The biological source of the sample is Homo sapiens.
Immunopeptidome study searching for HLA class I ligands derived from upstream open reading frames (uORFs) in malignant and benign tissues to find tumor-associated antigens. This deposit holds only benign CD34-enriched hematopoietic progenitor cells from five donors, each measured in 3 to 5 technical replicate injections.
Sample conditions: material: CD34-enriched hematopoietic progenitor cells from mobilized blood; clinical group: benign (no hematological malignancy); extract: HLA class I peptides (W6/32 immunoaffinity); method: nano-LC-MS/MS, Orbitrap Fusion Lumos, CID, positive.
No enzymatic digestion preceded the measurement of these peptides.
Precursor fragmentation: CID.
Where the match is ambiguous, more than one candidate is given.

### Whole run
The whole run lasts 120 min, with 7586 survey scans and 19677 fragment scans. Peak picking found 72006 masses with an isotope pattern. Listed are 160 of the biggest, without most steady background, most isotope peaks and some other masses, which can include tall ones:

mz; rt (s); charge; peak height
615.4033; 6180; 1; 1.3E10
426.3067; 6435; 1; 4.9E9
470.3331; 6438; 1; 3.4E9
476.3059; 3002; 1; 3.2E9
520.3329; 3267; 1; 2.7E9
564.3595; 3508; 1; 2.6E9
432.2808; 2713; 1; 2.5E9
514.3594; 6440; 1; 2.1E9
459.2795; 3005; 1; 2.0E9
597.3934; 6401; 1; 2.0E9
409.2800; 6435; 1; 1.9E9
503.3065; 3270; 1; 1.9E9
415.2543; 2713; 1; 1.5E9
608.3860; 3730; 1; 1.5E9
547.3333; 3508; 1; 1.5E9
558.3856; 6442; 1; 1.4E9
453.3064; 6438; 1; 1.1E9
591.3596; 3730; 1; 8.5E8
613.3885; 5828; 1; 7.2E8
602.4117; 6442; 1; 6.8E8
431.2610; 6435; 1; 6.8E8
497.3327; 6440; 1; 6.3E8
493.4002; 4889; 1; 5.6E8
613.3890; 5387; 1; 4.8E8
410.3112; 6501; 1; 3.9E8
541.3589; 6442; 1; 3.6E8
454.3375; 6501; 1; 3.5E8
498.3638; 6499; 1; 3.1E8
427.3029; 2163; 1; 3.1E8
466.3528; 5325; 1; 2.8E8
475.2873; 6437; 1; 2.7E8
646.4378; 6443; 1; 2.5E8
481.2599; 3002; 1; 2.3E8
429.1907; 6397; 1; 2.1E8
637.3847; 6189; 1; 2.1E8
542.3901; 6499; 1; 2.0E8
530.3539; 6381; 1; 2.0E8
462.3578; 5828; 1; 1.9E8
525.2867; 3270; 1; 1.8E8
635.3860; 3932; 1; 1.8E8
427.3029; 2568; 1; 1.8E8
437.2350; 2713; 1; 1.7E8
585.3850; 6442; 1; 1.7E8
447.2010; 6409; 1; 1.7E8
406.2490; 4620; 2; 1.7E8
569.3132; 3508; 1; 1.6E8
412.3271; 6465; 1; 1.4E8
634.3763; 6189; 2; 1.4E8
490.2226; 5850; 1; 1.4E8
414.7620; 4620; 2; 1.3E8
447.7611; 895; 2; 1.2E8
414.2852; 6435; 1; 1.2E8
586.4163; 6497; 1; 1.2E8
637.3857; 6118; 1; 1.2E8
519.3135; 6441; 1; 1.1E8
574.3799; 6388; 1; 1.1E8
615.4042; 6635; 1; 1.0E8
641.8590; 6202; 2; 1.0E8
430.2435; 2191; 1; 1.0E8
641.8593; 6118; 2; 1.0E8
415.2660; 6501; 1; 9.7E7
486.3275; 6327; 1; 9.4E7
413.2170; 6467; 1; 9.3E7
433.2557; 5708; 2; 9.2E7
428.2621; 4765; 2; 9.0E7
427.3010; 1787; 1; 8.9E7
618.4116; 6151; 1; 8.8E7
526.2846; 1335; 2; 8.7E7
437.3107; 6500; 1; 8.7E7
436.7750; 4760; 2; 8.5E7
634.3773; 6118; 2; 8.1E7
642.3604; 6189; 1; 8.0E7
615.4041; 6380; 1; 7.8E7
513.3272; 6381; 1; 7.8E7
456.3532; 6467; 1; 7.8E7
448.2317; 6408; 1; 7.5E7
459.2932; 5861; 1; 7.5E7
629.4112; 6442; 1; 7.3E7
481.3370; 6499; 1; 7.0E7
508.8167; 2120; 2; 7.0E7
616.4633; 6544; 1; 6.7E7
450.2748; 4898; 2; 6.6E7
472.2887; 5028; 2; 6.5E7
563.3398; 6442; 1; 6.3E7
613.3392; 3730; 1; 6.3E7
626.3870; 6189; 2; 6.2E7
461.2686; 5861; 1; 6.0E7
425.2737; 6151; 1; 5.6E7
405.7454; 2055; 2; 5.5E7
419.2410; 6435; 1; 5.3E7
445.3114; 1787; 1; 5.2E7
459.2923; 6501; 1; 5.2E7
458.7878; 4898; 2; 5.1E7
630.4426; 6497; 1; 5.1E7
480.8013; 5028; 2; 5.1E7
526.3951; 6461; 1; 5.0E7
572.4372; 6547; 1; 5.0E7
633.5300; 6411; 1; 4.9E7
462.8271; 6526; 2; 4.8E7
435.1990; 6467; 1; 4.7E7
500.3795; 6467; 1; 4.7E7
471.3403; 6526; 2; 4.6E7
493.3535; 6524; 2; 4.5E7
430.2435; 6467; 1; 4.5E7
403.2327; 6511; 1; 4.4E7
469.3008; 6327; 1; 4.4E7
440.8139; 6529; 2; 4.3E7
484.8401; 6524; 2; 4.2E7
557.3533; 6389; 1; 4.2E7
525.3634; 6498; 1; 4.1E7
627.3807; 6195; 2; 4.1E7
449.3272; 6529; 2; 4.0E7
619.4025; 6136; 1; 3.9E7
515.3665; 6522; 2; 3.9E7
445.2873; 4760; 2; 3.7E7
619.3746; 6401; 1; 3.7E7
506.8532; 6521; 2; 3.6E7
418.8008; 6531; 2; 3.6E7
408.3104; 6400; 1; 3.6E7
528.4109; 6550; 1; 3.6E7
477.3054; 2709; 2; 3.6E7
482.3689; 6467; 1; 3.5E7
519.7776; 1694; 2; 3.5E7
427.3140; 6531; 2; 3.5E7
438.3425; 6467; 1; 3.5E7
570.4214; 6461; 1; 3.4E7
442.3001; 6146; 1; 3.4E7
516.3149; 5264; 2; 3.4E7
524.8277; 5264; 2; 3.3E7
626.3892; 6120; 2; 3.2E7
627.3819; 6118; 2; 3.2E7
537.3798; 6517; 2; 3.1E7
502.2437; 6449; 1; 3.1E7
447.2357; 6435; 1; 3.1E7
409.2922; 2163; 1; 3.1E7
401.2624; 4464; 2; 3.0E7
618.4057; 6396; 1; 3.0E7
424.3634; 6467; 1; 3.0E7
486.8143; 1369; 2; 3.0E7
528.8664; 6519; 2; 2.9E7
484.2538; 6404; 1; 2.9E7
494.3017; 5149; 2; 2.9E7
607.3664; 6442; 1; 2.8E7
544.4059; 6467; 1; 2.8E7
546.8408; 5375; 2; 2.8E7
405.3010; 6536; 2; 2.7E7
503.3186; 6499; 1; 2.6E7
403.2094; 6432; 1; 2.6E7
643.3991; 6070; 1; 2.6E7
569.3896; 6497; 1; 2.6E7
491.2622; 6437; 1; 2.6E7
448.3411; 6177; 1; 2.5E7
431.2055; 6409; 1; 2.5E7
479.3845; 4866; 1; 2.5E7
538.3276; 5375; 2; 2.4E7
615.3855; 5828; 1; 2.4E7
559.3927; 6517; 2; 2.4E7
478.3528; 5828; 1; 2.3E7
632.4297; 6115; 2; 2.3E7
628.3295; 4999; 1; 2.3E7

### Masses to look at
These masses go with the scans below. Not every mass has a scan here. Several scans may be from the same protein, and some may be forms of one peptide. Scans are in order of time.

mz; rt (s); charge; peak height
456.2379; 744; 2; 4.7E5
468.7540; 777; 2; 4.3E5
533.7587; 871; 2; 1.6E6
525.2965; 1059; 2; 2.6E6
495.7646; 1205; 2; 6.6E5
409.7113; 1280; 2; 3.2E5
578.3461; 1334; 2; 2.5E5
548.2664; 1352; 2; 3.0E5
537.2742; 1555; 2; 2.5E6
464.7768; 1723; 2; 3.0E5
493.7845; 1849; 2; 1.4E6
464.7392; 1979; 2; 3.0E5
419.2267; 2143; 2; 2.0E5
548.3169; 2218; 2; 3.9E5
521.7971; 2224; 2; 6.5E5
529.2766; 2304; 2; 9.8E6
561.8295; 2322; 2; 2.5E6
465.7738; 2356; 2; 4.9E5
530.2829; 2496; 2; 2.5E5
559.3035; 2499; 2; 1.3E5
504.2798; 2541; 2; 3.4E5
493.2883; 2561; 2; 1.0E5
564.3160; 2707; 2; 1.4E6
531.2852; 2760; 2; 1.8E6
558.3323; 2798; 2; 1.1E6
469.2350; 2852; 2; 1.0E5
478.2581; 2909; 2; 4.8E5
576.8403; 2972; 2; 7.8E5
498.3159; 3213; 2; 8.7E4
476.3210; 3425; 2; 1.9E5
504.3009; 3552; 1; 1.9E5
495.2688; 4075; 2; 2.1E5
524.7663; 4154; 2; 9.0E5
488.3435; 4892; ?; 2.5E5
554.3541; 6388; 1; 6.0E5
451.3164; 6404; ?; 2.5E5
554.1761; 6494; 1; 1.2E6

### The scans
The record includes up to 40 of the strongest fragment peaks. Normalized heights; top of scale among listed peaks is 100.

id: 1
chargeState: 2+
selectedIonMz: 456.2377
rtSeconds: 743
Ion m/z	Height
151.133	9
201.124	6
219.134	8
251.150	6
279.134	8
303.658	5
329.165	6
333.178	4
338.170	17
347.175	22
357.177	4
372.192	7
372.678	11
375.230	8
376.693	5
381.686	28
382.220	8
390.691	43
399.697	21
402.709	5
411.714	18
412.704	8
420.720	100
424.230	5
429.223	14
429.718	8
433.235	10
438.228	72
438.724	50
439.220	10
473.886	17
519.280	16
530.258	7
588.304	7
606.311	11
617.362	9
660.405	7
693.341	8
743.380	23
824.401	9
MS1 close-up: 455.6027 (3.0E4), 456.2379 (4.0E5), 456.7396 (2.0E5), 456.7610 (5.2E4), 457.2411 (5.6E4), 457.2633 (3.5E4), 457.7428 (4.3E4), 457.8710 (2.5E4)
Peptide matches:
  APGRHSSSL (99%)
Protein: Neurobeachin-like protein 2 (NBEAL2, Q6ZNJ1)
Marked peaks: y8(2+) at 420.720, b8(2+) at 390.691, b8-H2O(2+) at 381.686, y7 at 743.380, b7(2+) at 347.175, y8-H2O(2+) at 411.714, b7-H2O(2+) at 338.170, b5 at 519.280, b6 at 606.311, b7 at 693.341, y2 at 219.134, b4 at 382.220, y7(2+) at 372.192, y5 at 530.258, b6-H2O at 588.304, y2-H2O at 201.124, b6(2+) at 303.658

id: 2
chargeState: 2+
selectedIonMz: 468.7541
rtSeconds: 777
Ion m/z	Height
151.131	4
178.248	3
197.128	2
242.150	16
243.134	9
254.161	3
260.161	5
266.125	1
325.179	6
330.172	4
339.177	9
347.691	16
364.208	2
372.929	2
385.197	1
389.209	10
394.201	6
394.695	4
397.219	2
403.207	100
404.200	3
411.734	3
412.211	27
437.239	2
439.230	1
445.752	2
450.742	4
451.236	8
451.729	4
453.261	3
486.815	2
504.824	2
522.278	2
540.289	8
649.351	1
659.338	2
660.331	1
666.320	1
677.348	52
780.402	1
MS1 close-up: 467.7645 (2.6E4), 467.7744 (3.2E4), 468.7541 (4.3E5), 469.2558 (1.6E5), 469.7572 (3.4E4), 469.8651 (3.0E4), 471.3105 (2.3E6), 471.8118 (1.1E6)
Peptide matches:
  RPQASHQL (99%)
Protein: Uroporphyrinogen decarboxylase (UROD, P06132)
Marked peaks: b7(2+) at 403.207, b6 at 677.348, y2-H2O at 242.150, b6(2+) at 339.177, y2-NH3 at 243.134, b5 at 540.289, b7-H2O(2+) at 394.201, y2 at 260.161, b6-H2O(2+) at 330.172, b7-NH3(2+) at 394.695, b2 at 254.161, b4 at 453.261, b6-H2O at 659.338, b3-H2O at 364.208, b5-H2O at 522.278, y3 at 397.219, a6 at 649.351, y7 at 780.402, y6-NH3 at 666.320, HQ internal at 266.125

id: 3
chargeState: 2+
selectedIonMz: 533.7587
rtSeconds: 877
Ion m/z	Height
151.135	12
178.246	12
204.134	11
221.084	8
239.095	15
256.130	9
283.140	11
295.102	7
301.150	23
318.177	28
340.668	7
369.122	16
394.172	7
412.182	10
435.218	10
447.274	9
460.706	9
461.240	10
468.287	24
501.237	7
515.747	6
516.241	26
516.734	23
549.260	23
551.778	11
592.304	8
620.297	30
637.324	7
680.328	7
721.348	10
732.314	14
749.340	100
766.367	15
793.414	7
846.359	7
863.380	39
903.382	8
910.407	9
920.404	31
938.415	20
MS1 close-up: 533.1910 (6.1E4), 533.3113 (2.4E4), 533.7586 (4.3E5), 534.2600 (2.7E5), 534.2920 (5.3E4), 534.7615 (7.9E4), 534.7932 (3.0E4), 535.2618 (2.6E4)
Peptide matches:
  RMFNAENGK (99%)
Protein: Transaldolase (TALDO1, P37837)
Marked peaks: b6 at 749.340, b7 at 863.380, b8 at 920.404, b5 at 620.297, y3 at 318.177, y3-NH3 at 301.150, b4 at 549.260, b6-NH3 at 732.314, y2 at 204.134, a6 at 721.348, b3 at 435.218, y8 at 910.407, b8(2+) at 460.706, b8-NH3 at 903.382, a5 at 592.304, b7-NH3 at 846.359

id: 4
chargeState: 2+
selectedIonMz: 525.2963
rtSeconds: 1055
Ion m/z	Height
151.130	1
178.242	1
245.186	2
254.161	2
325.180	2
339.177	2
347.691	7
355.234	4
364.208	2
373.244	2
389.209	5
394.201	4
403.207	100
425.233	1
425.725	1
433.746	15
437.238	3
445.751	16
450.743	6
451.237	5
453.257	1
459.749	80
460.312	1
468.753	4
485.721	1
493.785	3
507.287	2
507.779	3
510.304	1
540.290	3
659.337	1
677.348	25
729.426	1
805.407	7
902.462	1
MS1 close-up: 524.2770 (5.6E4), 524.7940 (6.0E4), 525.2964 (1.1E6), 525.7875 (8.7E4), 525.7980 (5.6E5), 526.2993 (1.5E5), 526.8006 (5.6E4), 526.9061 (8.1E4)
Compared with scan 2, this peptide measures about 113.08 Da heavier. Recurring here: that scan's b2, b4, b5, b6, b6(2+) and b7(2+). Shifted by that mass: that scan's y2 to 373.244 (y3 here), y3 to 510.304 (y4 here).
Peptide matches:
  RPQASHQLL (99%)
Protein: Uroporphyrinogen decarboxylase (UROD, P06132)
Marked peaks: b7(2+) at 403.207, b8(2+) at 459.749, b6 at 677.348, b7 at 805.407, b8-H2O(2+) at 450.743, b8-NH3(2+) at 451.237, b7-H2O(2+) at 394.201, y3-H2O at 355.234, b5 at 540.290, b2 at 254.161, b6(2+) at 339.177, y3 at 373.244, y2 at 245.186, b3-H2O at 364.208, b6-H2O at 659.337, b4 at 453.257, y4 at 510.304

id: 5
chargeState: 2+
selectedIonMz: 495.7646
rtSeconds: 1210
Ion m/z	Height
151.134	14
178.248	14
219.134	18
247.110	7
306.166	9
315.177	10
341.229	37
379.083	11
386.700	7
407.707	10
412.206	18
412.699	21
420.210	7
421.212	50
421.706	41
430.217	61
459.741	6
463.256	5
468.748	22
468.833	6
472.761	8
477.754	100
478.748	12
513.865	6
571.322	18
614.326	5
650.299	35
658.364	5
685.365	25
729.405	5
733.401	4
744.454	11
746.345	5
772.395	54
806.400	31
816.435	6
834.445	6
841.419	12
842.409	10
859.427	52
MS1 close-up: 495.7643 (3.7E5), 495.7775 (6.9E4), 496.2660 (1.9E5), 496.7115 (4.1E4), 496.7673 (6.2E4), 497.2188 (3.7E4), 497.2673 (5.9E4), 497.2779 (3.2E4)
Peptide matches:
  AIRTENSSL (99%)
Protein: Kinectin (KTN1, Q86UP2)
Marked peaks: b8(2+) at 430.217, b7 at 772.395, b8 at 859.427, b8-H2O(2+) at 421.212, b8-NH3(2+) at 421.706, b3 at 341.229, y6 at 650.299, y7 at 806.400, b6 at 685.365, y2 at 219.134, b5 at 571.322, b8-H2O at 841.419, y3 at 306.166, y4 at 420.210, b7(2+) at 386.700
Likely also present: RTFPGVASR [z=2] - b6 at 658.364, b7 at 729.405, y7 at 733.401, b8 at 816.435, y8 at 834.445

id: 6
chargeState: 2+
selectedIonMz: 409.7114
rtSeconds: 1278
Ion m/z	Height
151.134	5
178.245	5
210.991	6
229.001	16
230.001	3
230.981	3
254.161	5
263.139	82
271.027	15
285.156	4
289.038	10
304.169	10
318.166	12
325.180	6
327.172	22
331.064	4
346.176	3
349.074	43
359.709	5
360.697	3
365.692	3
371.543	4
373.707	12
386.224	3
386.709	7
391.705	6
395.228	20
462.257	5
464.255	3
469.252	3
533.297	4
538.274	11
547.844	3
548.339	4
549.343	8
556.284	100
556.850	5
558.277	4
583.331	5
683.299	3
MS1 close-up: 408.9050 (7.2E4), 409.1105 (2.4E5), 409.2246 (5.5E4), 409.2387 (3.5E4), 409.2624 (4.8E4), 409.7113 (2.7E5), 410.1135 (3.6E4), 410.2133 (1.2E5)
Peptide matches:
  RPASGSPF (90%)
Protein: E3 ubiquitin-protein ligase UHRF1 (UHRF1, Q96T88)
Marked peaks: b6 at 556.284, y2 at 263.139, b7(2+) at 327.172, b7-H2O(2+) at 318.166, b6-H2O at 538.274, b2 at 254.161, b5 at 469.252

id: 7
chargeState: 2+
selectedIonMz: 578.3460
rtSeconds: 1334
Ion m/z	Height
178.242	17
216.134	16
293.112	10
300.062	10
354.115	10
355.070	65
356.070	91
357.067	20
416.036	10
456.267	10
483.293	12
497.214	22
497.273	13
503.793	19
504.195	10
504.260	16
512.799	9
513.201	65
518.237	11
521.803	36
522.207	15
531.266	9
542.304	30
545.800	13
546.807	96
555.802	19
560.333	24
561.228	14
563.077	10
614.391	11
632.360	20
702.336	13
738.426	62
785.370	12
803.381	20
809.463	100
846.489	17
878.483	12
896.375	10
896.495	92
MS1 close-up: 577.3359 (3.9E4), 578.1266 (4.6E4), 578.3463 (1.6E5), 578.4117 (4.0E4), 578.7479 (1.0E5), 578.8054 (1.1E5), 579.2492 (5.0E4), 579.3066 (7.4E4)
Peptide matches:
  RVQGTPVASKL (99%)
Protein: Dimethyladenosine transferase (DIMT1, Q9UNQ2)
Marked peaks: b8 at 809.463, b9 at 896.495, b7 at 738.426, b5 at 542.304, b10-H2O(2+) at 503.793, b9-H2O at 878.483, PVASK internal at 483.293, y6 at 614.391, b10(2+) at 512.799

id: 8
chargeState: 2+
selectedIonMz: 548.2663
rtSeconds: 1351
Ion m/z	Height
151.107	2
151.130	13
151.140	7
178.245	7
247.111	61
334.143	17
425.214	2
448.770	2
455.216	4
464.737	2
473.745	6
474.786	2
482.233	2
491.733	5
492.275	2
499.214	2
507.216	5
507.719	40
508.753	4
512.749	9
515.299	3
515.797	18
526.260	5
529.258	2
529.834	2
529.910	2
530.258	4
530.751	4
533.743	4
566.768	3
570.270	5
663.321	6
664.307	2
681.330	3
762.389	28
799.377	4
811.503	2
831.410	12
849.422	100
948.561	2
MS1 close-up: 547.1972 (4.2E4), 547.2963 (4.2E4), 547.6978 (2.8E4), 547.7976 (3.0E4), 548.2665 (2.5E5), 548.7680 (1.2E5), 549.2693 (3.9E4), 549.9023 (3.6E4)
Peptide matches:
  APQTQHVSPM (99%)
Protein: Elongation factor 1-delta (EEF1D, P29692)
Marked peaks: b8 at 849.422, y2 at 247.111, b7 at 762.389, y3 at 334.143, b8-H2O at 831.410, y9(2+) at 512.749, b6 at 663.321, b9(2+) at 473.745, y5 at 570.270, b5 at 526.260, y7 at 799.377, y8-H2O(2+) at 455.216, b9-H2O(2+) at 464.737, b8(2+) at 425.214

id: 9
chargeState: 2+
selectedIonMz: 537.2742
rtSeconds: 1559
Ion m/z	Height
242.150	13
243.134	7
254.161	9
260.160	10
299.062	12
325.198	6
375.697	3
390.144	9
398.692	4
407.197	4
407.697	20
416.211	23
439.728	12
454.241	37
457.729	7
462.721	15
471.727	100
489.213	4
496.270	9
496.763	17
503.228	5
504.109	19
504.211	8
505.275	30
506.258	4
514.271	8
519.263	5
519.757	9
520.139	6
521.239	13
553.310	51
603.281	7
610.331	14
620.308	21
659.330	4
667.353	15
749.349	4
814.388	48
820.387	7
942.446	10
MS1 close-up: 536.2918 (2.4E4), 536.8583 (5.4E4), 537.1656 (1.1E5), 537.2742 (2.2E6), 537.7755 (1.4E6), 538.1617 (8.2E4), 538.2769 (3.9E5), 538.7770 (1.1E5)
Peptide matches:
  RPAEVGGM[+15.9949]QL (99%)
Protein: Deoxyuridine 5'-triphosphate nucleotidohydrolase, mitochondrial (DUT, P33316)
Marked peaks: b9(2+) at 471.727, b5 at 553.310, b8 at 814.388, b4 at 454.241, p-CH4SO(2+) at 505.275, y6 at 620.308, b8(2+) at 407.697, b7 at 667.353, b9-H2O(2+) at 462.721, b6 at 610.331, y5 at 521.239, y2-H2O at 242.150, b9 at 942.446, y2 at 260.160, b2 at 254.161, GGM[+15.9949]Q internal at 390.144, y5-NH3 at 504.211, y2-NH3 at 243.134, y6-NH3 at 603.281, y8 at 820.387, b3 at 325.198, y7 at 749.349, y3 at 407.197, b8-H2O(2+) at 398.692

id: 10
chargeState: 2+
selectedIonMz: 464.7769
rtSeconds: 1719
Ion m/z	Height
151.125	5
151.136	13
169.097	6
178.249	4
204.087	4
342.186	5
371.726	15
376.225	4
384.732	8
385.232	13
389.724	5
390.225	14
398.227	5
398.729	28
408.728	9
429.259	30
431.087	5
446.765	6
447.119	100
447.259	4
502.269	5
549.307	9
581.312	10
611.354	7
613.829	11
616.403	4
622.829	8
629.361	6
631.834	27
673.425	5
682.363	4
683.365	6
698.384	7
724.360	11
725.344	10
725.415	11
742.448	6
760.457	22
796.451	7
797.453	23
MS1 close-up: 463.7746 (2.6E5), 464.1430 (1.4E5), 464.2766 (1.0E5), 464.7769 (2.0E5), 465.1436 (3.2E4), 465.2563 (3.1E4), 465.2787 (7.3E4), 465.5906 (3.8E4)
Peptide matches:
  APSGGKVTVL (99%)
Protein: Methylthioribose-1-phosphate isomerase (MRI1, Q9BV20)
Marked peaks: y9(2+) at 429.259, b9 at 797.453, y8 at 760.457, y8-H2O(2+) at 371.726, b9-H2O(2+) at 390.225, b8 at 698.384, y8-H2O at 742.448, b2 at 169.097, y7 at 673.425, y6 at 616.403

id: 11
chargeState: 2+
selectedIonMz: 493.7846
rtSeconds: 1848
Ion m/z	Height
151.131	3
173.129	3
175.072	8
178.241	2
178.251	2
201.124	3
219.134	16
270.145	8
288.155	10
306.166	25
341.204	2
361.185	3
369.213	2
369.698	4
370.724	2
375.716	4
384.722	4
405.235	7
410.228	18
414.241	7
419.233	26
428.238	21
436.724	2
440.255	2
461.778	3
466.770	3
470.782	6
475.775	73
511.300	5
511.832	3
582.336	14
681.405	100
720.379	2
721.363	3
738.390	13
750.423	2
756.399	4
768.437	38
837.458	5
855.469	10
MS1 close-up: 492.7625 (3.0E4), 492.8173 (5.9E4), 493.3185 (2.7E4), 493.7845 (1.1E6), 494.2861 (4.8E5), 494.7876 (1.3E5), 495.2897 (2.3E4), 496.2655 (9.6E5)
Peptide matches:
  APRSVAVSSI (95%)
Protein: Interleukin-27 receptor subunit alpha (IL27RA, Q6UWB1)
Marked peaks: b7 at 681.405, b8 at 768.437, b9-H2O(2+) at 419.233, y3 at 306.166, b9(2+) at 428.238, y2 at 219.134, b6 at 582.336, b9 at 855.469, y3-H2O at 288.155, SS internal at 175.072, y4 at 405.235, b5 at 511.300, b9-H2O at 837.458, b8-H2O(2+) at 375.716, b8(2+) at 384.722, y2-H2O at 201.124, b8-H2O at 750.423, b7(2+) at 341.204

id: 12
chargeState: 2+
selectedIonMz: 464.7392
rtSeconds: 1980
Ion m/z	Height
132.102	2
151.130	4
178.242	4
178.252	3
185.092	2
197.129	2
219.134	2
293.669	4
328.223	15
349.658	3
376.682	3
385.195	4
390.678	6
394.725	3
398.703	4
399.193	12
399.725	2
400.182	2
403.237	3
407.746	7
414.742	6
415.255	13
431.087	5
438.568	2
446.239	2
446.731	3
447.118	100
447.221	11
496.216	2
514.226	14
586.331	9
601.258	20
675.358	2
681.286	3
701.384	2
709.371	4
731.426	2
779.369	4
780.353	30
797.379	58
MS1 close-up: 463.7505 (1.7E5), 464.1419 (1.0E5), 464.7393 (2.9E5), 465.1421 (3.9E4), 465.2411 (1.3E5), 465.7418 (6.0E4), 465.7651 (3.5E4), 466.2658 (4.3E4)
Peptide matches:
  SPQSNSPVL (99%)
Protein: Abasic site processing protein HMCES (HMCES, Q96FZ2)
Marked peaks: b8 at 797.379, b8-NH3 at 780.353, b6 at 601.258, y3 at 328.223, b5 at 514.226, y4 at 415.255, b8-H2O at 779.369, b7-NH3 at 681.286, b4 at 400.182, y1 at 132.102, PV internal at 197.129, b5-H2O at 496.216, b2 at 185.092

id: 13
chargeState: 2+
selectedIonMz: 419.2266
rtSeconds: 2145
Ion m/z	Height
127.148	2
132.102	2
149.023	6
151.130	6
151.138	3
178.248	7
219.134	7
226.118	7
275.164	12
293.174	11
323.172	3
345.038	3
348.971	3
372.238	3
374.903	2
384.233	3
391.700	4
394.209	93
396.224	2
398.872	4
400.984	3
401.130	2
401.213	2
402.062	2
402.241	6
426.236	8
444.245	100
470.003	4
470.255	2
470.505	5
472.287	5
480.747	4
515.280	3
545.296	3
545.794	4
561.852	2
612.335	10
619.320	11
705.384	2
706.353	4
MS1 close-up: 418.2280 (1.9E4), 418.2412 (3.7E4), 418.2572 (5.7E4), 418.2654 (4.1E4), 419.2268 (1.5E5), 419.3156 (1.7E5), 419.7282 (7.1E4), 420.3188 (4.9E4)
Peptide matches:
  GPAPAPQSL (99%)
Protein: Gamma-tubulin complex component 3 (TUBGCP3, Q96CW5)
Marked peaks: y4 at 444.245, b5 at 394.209, b7 at 619.320, y6 at 612.335, y4-H2O at 426.236, y2 at 219.134, b3 at 226.118, b8 at 706.353, b4 at 323.172, y5 at 515.280, y1 at 132.102

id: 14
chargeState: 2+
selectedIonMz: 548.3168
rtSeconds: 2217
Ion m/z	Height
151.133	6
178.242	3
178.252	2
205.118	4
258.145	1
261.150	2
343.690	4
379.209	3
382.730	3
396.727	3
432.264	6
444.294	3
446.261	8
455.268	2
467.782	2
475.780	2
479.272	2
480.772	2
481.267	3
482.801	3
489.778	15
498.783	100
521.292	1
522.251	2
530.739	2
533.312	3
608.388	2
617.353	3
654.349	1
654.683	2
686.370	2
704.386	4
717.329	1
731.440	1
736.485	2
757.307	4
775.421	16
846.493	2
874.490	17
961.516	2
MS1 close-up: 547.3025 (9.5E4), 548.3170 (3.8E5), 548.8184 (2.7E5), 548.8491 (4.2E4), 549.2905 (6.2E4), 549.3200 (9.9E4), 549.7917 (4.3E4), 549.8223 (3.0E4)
Peptide matches:
  [-17.0265]-QPRRISAVSV (99%)
Protein: ATP-dependent RNA helicase A (DHX9, Q08211) (or a close relative)
Marked peaks: b8-NH3 at 874.490, b7-NH3 at 775.421, b9(2+) at 489.778, b8(2+) at 446.261, y2 at 205.118, b6-NH3 at 704.386, b7(2+) at 396.727, b5-NH3 at 617.353, b9-NH3(2+) at 481.267, b9-NH3 at 961.516, b9-H2O(2+) at 480.772, y7 at 731.440, b4 at 521.292, SAV internal at 258.145

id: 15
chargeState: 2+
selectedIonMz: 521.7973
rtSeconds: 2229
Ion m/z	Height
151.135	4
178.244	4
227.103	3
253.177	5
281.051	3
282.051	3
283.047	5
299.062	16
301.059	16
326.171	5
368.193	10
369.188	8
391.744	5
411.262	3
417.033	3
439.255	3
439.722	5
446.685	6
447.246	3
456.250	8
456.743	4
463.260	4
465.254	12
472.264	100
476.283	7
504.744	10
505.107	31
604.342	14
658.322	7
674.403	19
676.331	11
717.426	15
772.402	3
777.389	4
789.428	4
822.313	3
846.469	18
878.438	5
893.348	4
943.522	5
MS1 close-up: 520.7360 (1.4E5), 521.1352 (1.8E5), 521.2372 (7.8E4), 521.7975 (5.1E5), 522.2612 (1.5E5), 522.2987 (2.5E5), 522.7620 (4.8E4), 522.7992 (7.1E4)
Peptide matches:
  VPEIQRTSL (99%)
Protein: Pre-mRNA-splicing factor ATP-dependent RNA helicase DHX16 (DHX16, O60231)
Marked peaks: y8(2+) at 472.264, y7 at 846.469, y6 at 717.426, y5 at 604.342, b8(2+) at 456.250, y4 at 476.283, y8 at 943.522, b3 at 326.171, y8-H2O(2+) at 463.260, b8-H2O(2+) at 447.246, PE internal at 227.103, b4 at 439.255, a4 at 411.262

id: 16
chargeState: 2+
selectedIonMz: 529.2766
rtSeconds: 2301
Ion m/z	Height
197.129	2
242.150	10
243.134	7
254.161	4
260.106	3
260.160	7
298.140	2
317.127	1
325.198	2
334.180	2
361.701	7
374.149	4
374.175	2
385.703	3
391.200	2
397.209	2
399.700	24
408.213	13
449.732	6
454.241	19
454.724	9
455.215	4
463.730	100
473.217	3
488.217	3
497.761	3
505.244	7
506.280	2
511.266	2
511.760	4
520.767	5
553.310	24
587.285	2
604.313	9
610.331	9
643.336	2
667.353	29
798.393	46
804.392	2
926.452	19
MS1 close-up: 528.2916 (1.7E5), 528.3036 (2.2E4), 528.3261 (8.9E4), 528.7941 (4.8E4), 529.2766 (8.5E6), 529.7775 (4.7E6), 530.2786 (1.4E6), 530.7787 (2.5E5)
Relative to scan 9, this peptide measures about 16.00 Da lighter. The peaks in common include scan 9's b2, b3, b4, b5, b6, b7 and y2. Moved by the same mass, divided by the ion's charge: scan 9's b8 to 798.393, b8(2+) to 399.700, b9 to 926.452, b9(2+) to 463.730, y3 to 391.200.
Peptide matches:
  RPAEVGGMQL (99%)
Protein: Deoxyuridine 5'-triphosphate nucleotidohydrolase, mitochondrial (DUT, P33316)
Marked peaks: b9(2+) at 463.730, b8 at 798.393, b7 at 667.353, b8(2+) at 399.700, b5 at 553.310, b4 at 454.241, b9 at 926.452, y2-H2O at 242.150, b6 at 610.331, b9-H2O(2+) at 454.724, y6 at 604.313, y2 at 260.160, y2-NH3 at 243.134, y5 at 505.244, p-NH3(2+) at 520.767, GGMQ internal at 374.149, b9-NH3(2+) at 455.215, b2 at 254.161, MQ internal at 260.106, y5-NH3 at 488.217, b3 at 325.198, y3 at 391.200, y6-NH3 at 587.285, b7(2+) at 334.180, y3-NH3 at 374.175, y8 at 804.392, PAEV internal at 397.209, PAE internal at 298.140, GMQ internal at 317.127

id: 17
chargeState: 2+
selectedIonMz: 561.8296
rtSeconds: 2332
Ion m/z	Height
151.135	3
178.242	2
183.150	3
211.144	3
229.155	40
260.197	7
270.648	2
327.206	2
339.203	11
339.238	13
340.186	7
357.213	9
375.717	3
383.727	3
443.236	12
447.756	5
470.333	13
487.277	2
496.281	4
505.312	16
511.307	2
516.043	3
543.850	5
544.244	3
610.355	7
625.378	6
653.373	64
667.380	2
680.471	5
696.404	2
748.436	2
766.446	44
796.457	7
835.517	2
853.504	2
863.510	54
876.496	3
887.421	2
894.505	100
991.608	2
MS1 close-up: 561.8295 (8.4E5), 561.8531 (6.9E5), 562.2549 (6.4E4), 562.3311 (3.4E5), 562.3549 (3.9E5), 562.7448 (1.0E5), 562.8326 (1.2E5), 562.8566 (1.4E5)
Peptide matches:
  TPKSPVGVQPI (99%)
Protein: Haptoglobin (HP, P00738)
Marked peaks: b9 at 894.505, b8 at 766.446, y2 at 229.155, y3-H2O at 339.203, y3 at 357.213, y8 at 796.457, b6 at 610.355, y3-NH3 at 340.186, b9(2+) at 447.756, b10(2+) at 496.281, b8(2+) at 383.727, b9-H2O at 876.496, y2-H2O at 211.144, b3 at 327.206, y10(2+) at 511.307, b8-H2O at 748.436, b7 at 667.380, b10-H2O(2+) at 487.277

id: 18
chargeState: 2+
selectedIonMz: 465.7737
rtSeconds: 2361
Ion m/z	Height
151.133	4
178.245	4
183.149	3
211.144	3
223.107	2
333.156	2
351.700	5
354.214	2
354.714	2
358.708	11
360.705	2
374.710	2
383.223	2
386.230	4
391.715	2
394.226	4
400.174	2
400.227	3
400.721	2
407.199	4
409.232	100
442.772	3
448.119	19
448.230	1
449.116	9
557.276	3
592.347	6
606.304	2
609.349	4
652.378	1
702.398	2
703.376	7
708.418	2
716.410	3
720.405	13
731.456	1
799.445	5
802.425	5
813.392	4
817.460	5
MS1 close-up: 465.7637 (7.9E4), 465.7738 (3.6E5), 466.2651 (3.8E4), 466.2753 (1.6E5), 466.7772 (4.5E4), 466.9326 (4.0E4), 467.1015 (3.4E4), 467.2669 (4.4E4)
Peptide matches:
  LPQKAGGFL (99%)
Protein: Phosphoglycerate kinase 1 (PGK1, P00558)
Marked peaks: y8(2+) at 409.232, y7 at 720.405, y7-NH3 at 703.376, y6 at 592.347, y8 at 817.460, b8 at 799.445, b2 at 211.144, b8(2+) at 400.227, a2 at 183.149, y7(2+) at 360.705, y8-NH3(2+) at 400.721, b8-NH3(2+) at 391.715, PQK internal at 354.214, AGGF internal at 333.156, b7 at 652.378

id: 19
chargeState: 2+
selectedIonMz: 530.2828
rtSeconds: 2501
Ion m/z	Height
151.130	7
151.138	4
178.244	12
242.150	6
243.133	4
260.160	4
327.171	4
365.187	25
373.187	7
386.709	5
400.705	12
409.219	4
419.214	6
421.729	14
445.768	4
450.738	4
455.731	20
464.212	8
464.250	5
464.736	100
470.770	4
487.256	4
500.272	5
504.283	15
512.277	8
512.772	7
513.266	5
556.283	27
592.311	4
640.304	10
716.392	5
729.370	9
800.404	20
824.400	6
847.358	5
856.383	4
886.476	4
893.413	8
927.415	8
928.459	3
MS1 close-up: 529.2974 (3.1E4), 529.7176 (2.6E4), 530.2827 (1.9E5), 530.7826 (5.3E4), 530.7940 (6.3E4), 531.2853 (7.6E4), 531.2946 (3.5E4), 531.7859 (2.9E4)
Against scan 6, the neutral mass is about 241.14 Da heavier. Recurring here: that scan's b6 and b7(2+). Shifted by that mass: scan 6's y2 to 504.283 (y4 here).
Peptide matches:
  RPASGSPFQL (80%)
Protein: E3 ubiquitin-protein ligase UHRF1 (UHRF1, Q96T88), if the peptide is right
Marked peaks: b9(2+) at 464.736, b6 at 556.283, b9-H2O(2+) at 455.731, b8 at 800.404, y4 at 504.283, b8(2+) at 400.705, PFQ internal at 373.187, y2-H2O at 242.150, y2 at 260.160, b7(2+) at 327.171, y4-NH3 at 487.256, y2-NH3 at 243.133, b9 at 928.459

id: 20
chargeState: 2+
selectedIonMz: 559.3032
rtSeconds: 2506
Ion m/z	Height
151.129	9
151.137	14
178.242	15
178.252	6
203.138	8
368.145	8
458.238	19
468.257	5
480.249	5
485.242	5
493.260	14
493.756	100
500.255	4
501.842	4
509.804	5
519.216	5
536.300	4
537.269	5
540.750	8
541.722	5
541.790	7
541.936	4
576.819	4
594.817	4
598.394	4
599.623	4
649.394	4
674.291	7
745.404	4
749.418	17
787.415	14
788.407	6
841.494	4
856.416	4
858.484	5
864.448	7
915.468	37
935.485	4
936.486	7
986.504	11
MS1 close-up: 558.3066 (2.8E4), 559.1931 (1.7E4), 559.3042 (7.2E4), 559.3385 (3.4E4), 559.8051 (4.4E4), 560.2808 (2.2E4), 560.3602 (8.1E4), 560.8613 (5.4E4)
Peptide matches:
  RPQYEIQAI (90%)
Protein: Protein THEMIS2 (THEMIS2, Q5TEJ8)
Marked peaks: b8(2+) at 493.756, b7 at 915.468, b7(2+) at 458.238, b6 at 787.415, b8 at 986.504, y2 at 203.138, y7 at 864.448, b8-NH3(2+) at 485.242

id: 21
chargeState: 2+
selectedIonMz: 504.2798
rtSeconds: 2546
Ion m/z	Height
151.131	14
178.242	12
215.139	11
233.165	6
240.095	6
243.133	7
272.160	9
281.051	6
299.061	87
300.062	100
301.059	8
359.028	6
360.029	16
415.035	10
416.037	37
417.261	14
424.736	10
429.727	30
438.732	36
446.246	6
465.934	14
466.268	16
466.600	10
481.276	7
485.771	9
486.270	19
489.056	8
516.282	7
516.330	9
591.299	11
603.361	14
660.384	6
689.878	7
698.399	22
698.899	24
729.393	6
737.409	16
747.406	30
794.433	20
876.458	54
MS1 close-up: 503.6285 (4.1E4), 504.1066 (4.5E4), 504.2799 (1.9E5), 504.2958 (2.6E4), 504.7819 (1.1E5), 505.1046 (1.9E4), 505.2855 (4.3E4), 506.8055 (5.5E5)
Peptide matches:
  FIRVSGSEL (99%)
Protein: 26S proteasome regulatory subunit 8 (PSMC5, P62195)
Marked peaks: b8 at 876.458, b8(2+) at 438.732, b8-H2O(2+) at 429.727, b5 at 603.361, b3 at 417.261, y6 at 591.299, b4 at 516.330, y2-H2O at 243.133, a2 at 233.165, b6 at 660.384

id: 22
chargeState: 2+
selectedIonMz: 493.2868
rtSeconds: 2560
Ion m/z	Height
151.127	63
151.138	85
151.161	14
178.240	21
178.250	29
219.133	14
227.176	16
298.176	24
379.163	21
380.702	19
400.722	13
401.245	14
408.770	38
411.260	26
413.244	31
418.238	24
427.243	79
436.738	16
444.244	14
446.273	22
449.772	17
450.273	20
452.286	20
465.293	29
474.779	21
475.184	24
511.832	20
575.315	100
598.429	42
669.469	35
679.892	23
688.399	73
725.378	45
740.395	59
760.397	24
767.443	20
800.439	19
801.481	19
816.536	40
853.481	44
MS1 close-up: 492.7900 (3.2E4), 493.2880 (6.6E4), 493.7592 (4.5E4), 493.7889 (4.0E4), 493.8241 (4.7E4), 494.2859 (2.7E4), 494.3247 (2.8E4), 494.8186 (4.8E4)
Peptide matches:
  SPLLERASL (99%)
Protein: Serine/threonine-protein kinase MARK2 (MARK2, Q7KZI7)
Marked peaks: y5 at 575.315, y6 at 688.399, b4 at 411.260, b3 at 298.176, y4 at 446.273, b7 at 767.443, y7 at 801.481, y8(2+) at 449.772, y2 at 219.133, y7(2+) at 401.245

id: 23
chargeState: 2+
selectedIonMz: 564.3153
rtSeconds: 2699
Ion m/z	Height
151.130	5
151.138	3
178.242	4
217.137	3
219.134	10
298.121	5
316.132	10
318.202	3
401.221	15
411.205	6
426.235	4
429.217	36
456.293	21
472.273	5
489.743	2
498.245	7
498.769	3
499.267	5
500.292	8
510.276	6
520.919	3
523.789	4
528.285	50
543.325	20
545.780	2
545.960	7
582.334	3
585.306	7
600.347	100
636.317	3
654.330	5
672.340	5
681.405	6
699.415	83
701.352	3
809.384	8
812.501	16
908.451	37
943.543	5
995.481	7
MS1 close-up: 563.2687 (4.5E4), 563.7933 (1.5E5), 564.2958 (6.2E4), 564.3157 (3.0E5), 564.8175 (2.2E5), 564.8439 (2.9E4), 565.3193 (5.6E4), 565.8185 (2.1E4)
Peptide matches:
  SPMIVGSPRAL (99%)
Protein: Myeloid-associated differentiation marker (MYADM, Q96S97)
Marked peaks: y6 at 600.347, y7 at 699.415, b5 at 528.285, b4 at 429.217, y4 at 456.293, y5 at 543.325, y8 at 812.501, a4 at 401.221, b3 at 316.132, a5 at 500.292, b6 at 585.306, b5-H2O at 510.276, y7-H2O at 681.405, b4-H2O at 411.205, b7 at 672.340, y9(2+) at 472.273, y9 at 943.543, b7-H2O at 654.330, b3-H2O at 298.121, y6-H2O at 582.334, b10(2+) at 498.769

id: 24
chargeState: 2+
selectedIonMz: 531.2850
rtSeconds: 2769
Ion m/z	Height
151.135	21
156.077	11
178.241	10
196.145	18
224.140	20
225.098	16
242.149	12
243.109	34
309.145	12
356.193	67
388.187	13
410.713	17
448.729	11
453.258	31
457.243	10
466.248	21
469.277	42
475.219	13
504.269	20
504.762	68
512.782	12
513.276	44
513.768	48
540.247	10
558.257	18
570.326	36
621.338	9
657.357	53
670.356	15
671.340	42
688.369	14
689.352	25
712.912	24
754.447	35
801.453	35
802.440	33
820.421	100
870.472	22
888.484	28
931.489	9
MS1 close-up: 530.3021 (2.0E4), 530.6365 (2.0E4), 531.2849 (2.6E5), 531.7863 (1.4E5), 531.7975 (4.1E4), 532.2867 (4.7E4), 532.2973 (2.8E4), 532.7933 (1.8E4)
Peptide matches:
  QLYSTILSH (99%)
Protein: G-protein-signaling modulator 3 (GPSM3, Q9Y4H4)
Marked peaks: y7 at 820.421, y3 at 356.193, y6 at 657.357, y4 at 469.277, y5 at 570.326, b7-H2O at 801.453, y2 at 243.109, b7-NH3 at 802.440, b8-H2O at 888.484, b6-NH3 at 689.352, b2-H2O at 224.140, y7(2+) at 410.713, y2-H2O at 225.098, b6-H2O at 688.369, b3-NH3 at 388.187, b4-NH3 at 475.219, b2 at 242.149, y1 at 156.077

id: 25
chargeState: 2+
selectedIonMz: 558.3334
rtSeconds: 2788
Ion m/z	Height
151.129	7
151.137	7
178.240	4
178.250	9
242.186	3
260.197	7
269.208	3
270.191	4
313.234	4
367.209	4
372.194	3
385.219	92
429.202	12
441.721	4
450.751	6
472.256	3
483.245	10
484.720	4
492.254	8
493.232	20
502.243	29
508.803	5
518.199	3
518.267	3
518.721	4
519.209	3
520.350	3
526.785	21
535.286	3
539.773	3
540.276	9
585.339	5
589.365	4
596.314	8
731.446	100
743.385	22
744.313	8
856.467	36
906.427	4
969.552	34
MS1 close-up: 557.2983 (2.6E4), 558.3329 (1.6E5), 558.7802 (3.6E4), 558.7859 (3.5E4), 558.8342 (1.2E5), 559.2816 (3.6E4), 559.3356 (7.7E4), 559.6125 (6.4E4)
Peptide matches:
  RLDPNFLLK (99%)
Protein: Fanconi anemia group D2 protein (FANCD2, Q9BXW9)
Marked peaks: y6 at 731.446, b3 at 385.219, b7 at 856.467, b8 at 969.552, b6 at 743.385, b5 at 596.314, y2 at 260.197, PNFLL internal at 585.339, b2 at 270.191, b3-H2O at 367.209, PNFL internal at 472.256, y2-H2O at 242.186, b6(2+) at 372.194, y4 at 520.350

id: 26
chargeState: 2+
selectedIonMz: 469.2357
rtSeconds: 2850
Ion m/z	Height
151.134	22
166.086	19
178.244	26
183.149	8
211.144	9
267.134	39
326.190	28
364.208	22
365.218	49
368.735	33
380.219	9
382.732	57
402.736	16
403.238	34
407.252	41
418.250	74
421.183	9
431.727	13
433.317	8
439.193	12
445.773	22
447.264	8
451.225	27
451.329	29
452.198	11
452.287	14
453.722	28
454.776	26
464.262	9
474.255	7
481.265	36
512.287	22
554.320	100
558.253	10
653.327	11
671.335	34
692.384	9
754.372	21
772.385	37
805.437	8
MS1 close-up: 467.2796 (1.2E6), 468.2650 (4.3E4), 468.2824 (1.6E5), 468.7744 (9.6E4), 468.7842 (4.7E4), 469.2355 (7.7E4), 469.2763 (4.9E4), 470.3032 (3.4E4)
Peptide matches:
  GPSSQTLTF (90%)
Protein: Regulator of nonsense transcripts 1 (UPF1, Q92900)
Marked peaks: y2 at 267.134, b8 at 772.385, y4 at 481.265, b7 at 671.335, b8-H2O at 754.372, y1 at 166.086, b5-H2O at 439.193, b7-H2O at 653.327, b6 at 558.253, y3 at 380.219

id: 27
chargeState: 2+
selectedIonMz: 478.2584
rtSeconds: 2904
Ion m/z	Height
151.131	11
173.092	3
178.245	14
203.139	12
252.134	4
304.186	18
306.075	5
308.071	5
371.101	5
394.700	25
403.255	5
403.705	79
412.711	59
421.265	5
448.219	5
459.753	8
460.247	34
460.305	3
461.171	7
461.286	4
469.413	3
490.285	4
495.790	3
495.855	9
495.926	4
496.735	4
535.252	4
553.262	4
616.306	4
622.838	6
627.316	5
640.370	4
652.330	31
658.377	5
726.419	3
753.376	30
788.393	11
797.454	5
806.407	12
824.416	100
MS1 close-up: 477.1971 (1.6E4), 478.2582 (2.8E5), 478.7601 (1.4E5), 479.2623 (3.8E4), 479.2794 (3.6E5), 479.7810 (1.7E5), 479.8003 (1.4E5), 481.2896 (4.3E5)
Peptide matches:
  EPAPASVTAL (99%)
Protein: Heat shock factor protein 1 (HSF1, Q00613)
Marked peaks: b9 at 824.416, b7 at 652.330, b8 at 753.376, y3 at 304.186, b9-H2O at 806.407, y2 at 203.139, b5-H2O at 448.219, y4 at 403.255, y7 at 658.377, y5 at 490.285, y7-H2O at 640.370, b6-H2O at 535.252, b6 at 553.262, TA internal at 173.092

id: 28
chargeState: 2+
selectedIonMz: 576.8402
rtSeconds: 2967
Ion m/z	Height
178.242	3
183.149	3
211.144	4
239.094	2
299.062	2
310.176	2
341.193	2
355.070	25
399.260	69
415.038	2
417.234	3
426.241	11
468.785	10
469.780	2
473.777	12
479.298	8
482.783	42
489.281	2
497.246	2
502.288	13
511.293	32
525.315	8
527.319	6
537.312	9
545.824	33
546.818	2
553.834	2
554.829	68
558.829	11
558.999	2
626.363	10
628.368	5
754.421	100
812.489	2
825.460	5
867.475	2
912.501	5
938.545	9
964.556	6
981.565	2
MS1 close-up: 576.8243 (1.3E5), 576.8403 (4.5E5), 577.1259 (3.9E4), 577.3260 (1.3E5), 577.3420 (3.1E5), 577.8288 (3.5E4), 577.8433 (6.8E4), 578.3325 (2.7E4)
Peptide matches:
  SPRALTQPLGL (99%)
Protein: Myeloid-associated differentiation marker (MYADM, Q96S97)
Marked peaks: b7 at 754.421, y4 at 399.260, b9(2+) at 482.783, b10(2+) at 511.293, b10-H2O(2+) at 502.288, b9-H2O(2+) at 473.777, b8(2+) at 426.241, b6 at 626.363, b5 at 525.315, b9 at 964.556, y5 at 527.319, y6 at 628.368, PL internal at 211.144, b8-H2O(2+) at 417.234, PL-CO internal at 183.149, y8 at 812.489, b3 at 341.193

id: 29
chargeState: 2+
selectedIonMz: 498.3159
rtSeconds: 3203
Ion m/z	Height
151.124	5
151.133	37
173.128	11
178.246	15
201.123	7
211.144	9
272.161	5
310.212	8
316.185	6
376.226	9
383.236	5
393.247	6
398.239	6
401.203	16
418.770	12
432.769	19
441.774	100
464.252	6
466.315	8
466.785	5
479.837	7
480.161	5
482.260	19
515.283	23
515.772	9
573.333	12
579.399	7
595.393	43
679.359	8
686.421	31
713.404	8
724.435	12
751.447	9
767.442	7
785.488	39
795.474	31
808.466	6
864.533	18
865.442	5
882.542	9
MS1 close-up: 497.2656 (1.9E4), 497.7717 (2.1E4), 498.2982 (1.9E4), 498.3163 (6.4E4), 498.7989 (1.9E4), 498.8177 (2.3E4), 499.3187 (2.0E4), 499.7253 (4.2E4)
Peptide matches:
  LPVLREGVL (99%)
Protein: Stalled ribosome sensor GCN1 (GCN1, Q92616)
Marked peaks: y8(2+) at 441.774, y7 at 785.488, y6 at 686.421, b8(2+) at 432.769, b8 at 864.533, y5 at 573.333, b2 at 211.144, y8 at 882.542, b3 at 310.212, PVLR internal at 466.315, b5 at 579.399, y7(2+) at 393.247, b7(2+) at 383.236

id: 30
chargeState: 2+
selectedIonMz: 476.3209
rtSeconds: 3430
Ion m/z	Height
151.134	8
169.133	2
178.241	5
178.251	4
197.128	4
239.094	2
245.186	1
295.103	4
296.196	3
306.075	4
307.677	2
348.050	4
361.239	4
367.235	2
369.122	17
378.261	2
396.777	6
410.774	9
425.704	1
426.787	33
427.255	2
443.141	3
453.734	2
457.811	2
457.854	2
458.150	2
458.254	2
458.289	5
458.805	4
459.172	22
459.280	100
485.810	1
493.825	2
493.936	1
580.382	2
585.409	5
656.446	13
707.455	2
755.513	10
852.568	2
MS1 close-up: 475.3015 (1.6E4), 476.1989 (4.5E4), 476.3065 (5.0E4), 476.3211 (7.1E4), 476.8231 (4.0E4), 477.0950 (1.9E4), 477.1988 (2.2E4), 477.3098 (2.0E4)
Peptide matches:
  VPVAARLLL (99%)
Protein: Interferon regulatory factor 5 (IRF5, Q13568)
Marked peaks: y8(2+) at 426.787, y6 at 656.446, y7 at 755.513, b8(2+) at 410.774, y5 at 585.409, b2 at 197.128, b3 at 296.196, b4 at 367.235, a2 at 169.133, y7(2+) at 378.261, y8 at 852.568, b7 at 707.455, y2 at 245.186

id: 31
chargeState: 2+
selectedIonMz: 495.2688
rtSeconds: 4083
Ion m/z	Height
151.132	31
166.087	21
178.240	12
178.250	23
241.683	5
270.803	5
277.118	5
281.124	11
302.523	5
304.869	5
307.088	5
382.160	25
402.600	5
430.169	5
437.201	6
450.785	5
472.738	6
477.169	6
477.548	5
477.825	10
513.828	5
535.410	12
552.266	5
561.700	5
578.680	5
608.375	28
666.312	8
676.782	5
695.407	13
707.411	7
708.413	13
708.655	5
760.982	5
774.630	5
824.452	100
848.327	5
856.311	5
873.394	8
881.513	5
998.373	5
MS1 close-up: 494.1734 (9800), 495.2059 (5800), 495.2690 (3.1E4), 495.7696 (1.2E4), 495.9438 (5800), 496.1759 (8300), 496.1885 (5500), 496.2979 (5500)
Peptide matches:
  IPINGLSEF (99%)
Protein: Inter-alpha-trypsin inhibitor heavy chain H2 (ITIH2, P19823)
Marked peaks: b8 at 824.452, b6 at 608.375, y3 at 382.160, y1 at 166.087, b7 at 695.407, y6 at 666.312, y2-H2O at 277.118, y5 at 552.266

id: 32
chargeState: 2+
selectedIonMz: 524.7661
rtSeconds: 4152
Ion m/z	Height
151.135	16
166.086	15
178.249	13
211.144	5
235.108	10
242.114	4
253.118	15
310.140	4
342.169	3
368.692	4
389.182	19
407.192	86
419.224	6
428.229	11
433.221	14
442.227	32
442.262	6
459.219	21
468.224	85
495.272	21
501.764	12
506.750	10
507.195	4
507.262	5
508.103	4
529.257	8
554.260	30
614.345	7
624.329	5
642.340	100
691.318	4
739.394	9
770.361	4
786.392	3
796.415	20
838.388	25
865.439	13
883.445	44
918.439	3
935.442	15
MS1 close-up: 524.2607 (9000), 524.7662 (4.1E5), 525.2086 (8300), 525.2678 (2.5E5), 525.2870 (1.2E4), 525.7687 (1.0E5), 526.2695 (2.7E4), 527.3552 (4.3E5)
Peptide matches:
  LPFHFPGSF (99%)
Protein: Protein THEMIS2 (THEMIS2, Q5TEJ8)
Marked peaks: b5 at 642.340, y4 at 407.192, y8(2+) at 468.224, b8 at 883.445, b8(2+) at 442.227, y5 at 554.260, y7 at 838.388, b4 at 495.272, y8-H2O(2+) at 459.219, b7 at 796.415, y4-H2O at 389.182, y1 at 166.086, y8 at 935.442, y2 at 253.118, b8-H2O(2+) at 433.221, b8-H2O at 865.439, y2-H2O at 235.108, b6 at 739.394, PFHF internal at 529.257, a5 at 614.345, b2 at 211.144, b5-H2O at 624.329, y3 at 310.140, y6 at 691.318, PGS internal at 242.114

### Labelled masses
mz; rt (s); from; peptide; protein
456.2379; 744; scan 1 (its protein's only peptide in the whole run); APGRHSSSL; NBEAL2 (rests on one peptide)
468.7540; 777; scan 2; RPQASHQL; UROD
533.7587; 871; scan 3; RMFNAENGK; TALDO1
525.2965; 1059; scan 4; RPQASHQLL; UROD
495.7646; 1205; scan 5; AIRTENSSL; KTN1
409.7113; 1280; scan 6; RPASGSPF; UHRF1
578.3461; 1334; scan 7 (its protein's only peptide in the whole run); RVQGTPVASKL; DIMT1 (rests on one peptide)
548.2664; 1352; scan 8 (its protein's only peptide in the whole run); APQTQHVSPM; EEF1D (rests on one peptide)
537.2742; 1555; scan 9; RPAEVGGM[+15.9949]QL; DUT
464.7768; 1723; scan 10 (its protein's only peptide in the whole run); APSGGKVTVL; MRI1 (rests on one peptide)
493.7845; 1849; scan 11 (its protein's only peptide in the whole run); APRSVAVSSI; IL27RA (rests on one peptide)
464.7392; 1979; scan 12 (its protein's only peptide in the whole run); SPQSNSPVL; HMCES (rests on one peptide)
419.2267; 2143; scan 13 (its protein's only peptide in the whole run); GPAPAPQSL; TUBGCP3 (rests on one peptide)
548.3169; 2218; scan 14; [-17.0265]-QPRRISAVSV; DHX9 (or a close relative)
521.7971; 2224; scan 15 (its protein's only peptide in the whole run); VPEIQRTSL; DHX16 (rests on one peptide)
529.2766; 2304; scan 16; RPAEVGGMQL; DUT
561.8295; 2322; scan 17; TPKSPVGVQPI; HP
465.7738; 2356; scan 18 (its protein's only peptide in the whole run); LPQKAGGFL; PGK1 (rests on one peptide)
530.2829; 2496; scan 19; RPASGSPFQL (uncertain); UHRF1, if the peptide is right
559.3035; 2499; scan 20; RPQYEIQAI; THEMIS2
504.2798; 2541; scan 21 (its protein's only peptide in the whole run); FIRVSGSEL; PSMC5 (rests on one peptide)
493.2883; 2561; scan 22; SPLLERASL; MARK2
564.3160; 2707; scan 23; SPMIVGSPRAL; MYADM
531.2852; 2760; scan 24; QLYSTILSH; GPSM3
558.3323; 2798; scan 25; RLDPNFLLK; FANCD2
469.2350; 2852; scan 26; GPSSQTLTF; UPF1
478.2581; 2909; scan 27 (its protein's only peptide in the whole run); EPAPASVTAL; HSF1 (rests on one peptide)
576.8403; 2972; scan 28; SPRALTQPLGL; MYADM
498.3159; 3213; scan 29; LPVLREGVL; GCN1
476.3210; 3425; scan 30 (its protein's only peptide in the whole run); VPVAARLLL; IRF5 (rests on one peptide)
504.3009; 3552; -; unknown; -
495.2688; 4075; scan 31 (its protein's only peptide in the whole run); IPINGLSEF; ITIH2 (rests on one peptide)
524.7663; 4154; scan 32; LPFHFPGSF; THEMIS2
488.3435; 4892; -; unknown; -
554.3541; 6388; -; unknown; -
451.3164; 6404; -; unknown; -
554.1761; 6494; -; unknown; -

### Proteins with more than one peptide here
- Scans 2 and 4: 2 peptides of Uroporphyrinogen decarboxylase (UROD, P06132). These scans cover residues 184-192 of its 367 residues.
- Scans 20 and 32: 2 peptides of Protein THEMIS2 (THEMIS2, Q5TEJ8). These scans cover residues 205-213 and 422-430 of its 643 residues.
- Scans 23 and 28: 2 peptides of Myeloid-associated differentiation marker (MYADM, Q96S97). These scans cover residues 22-38 of its 322 residues.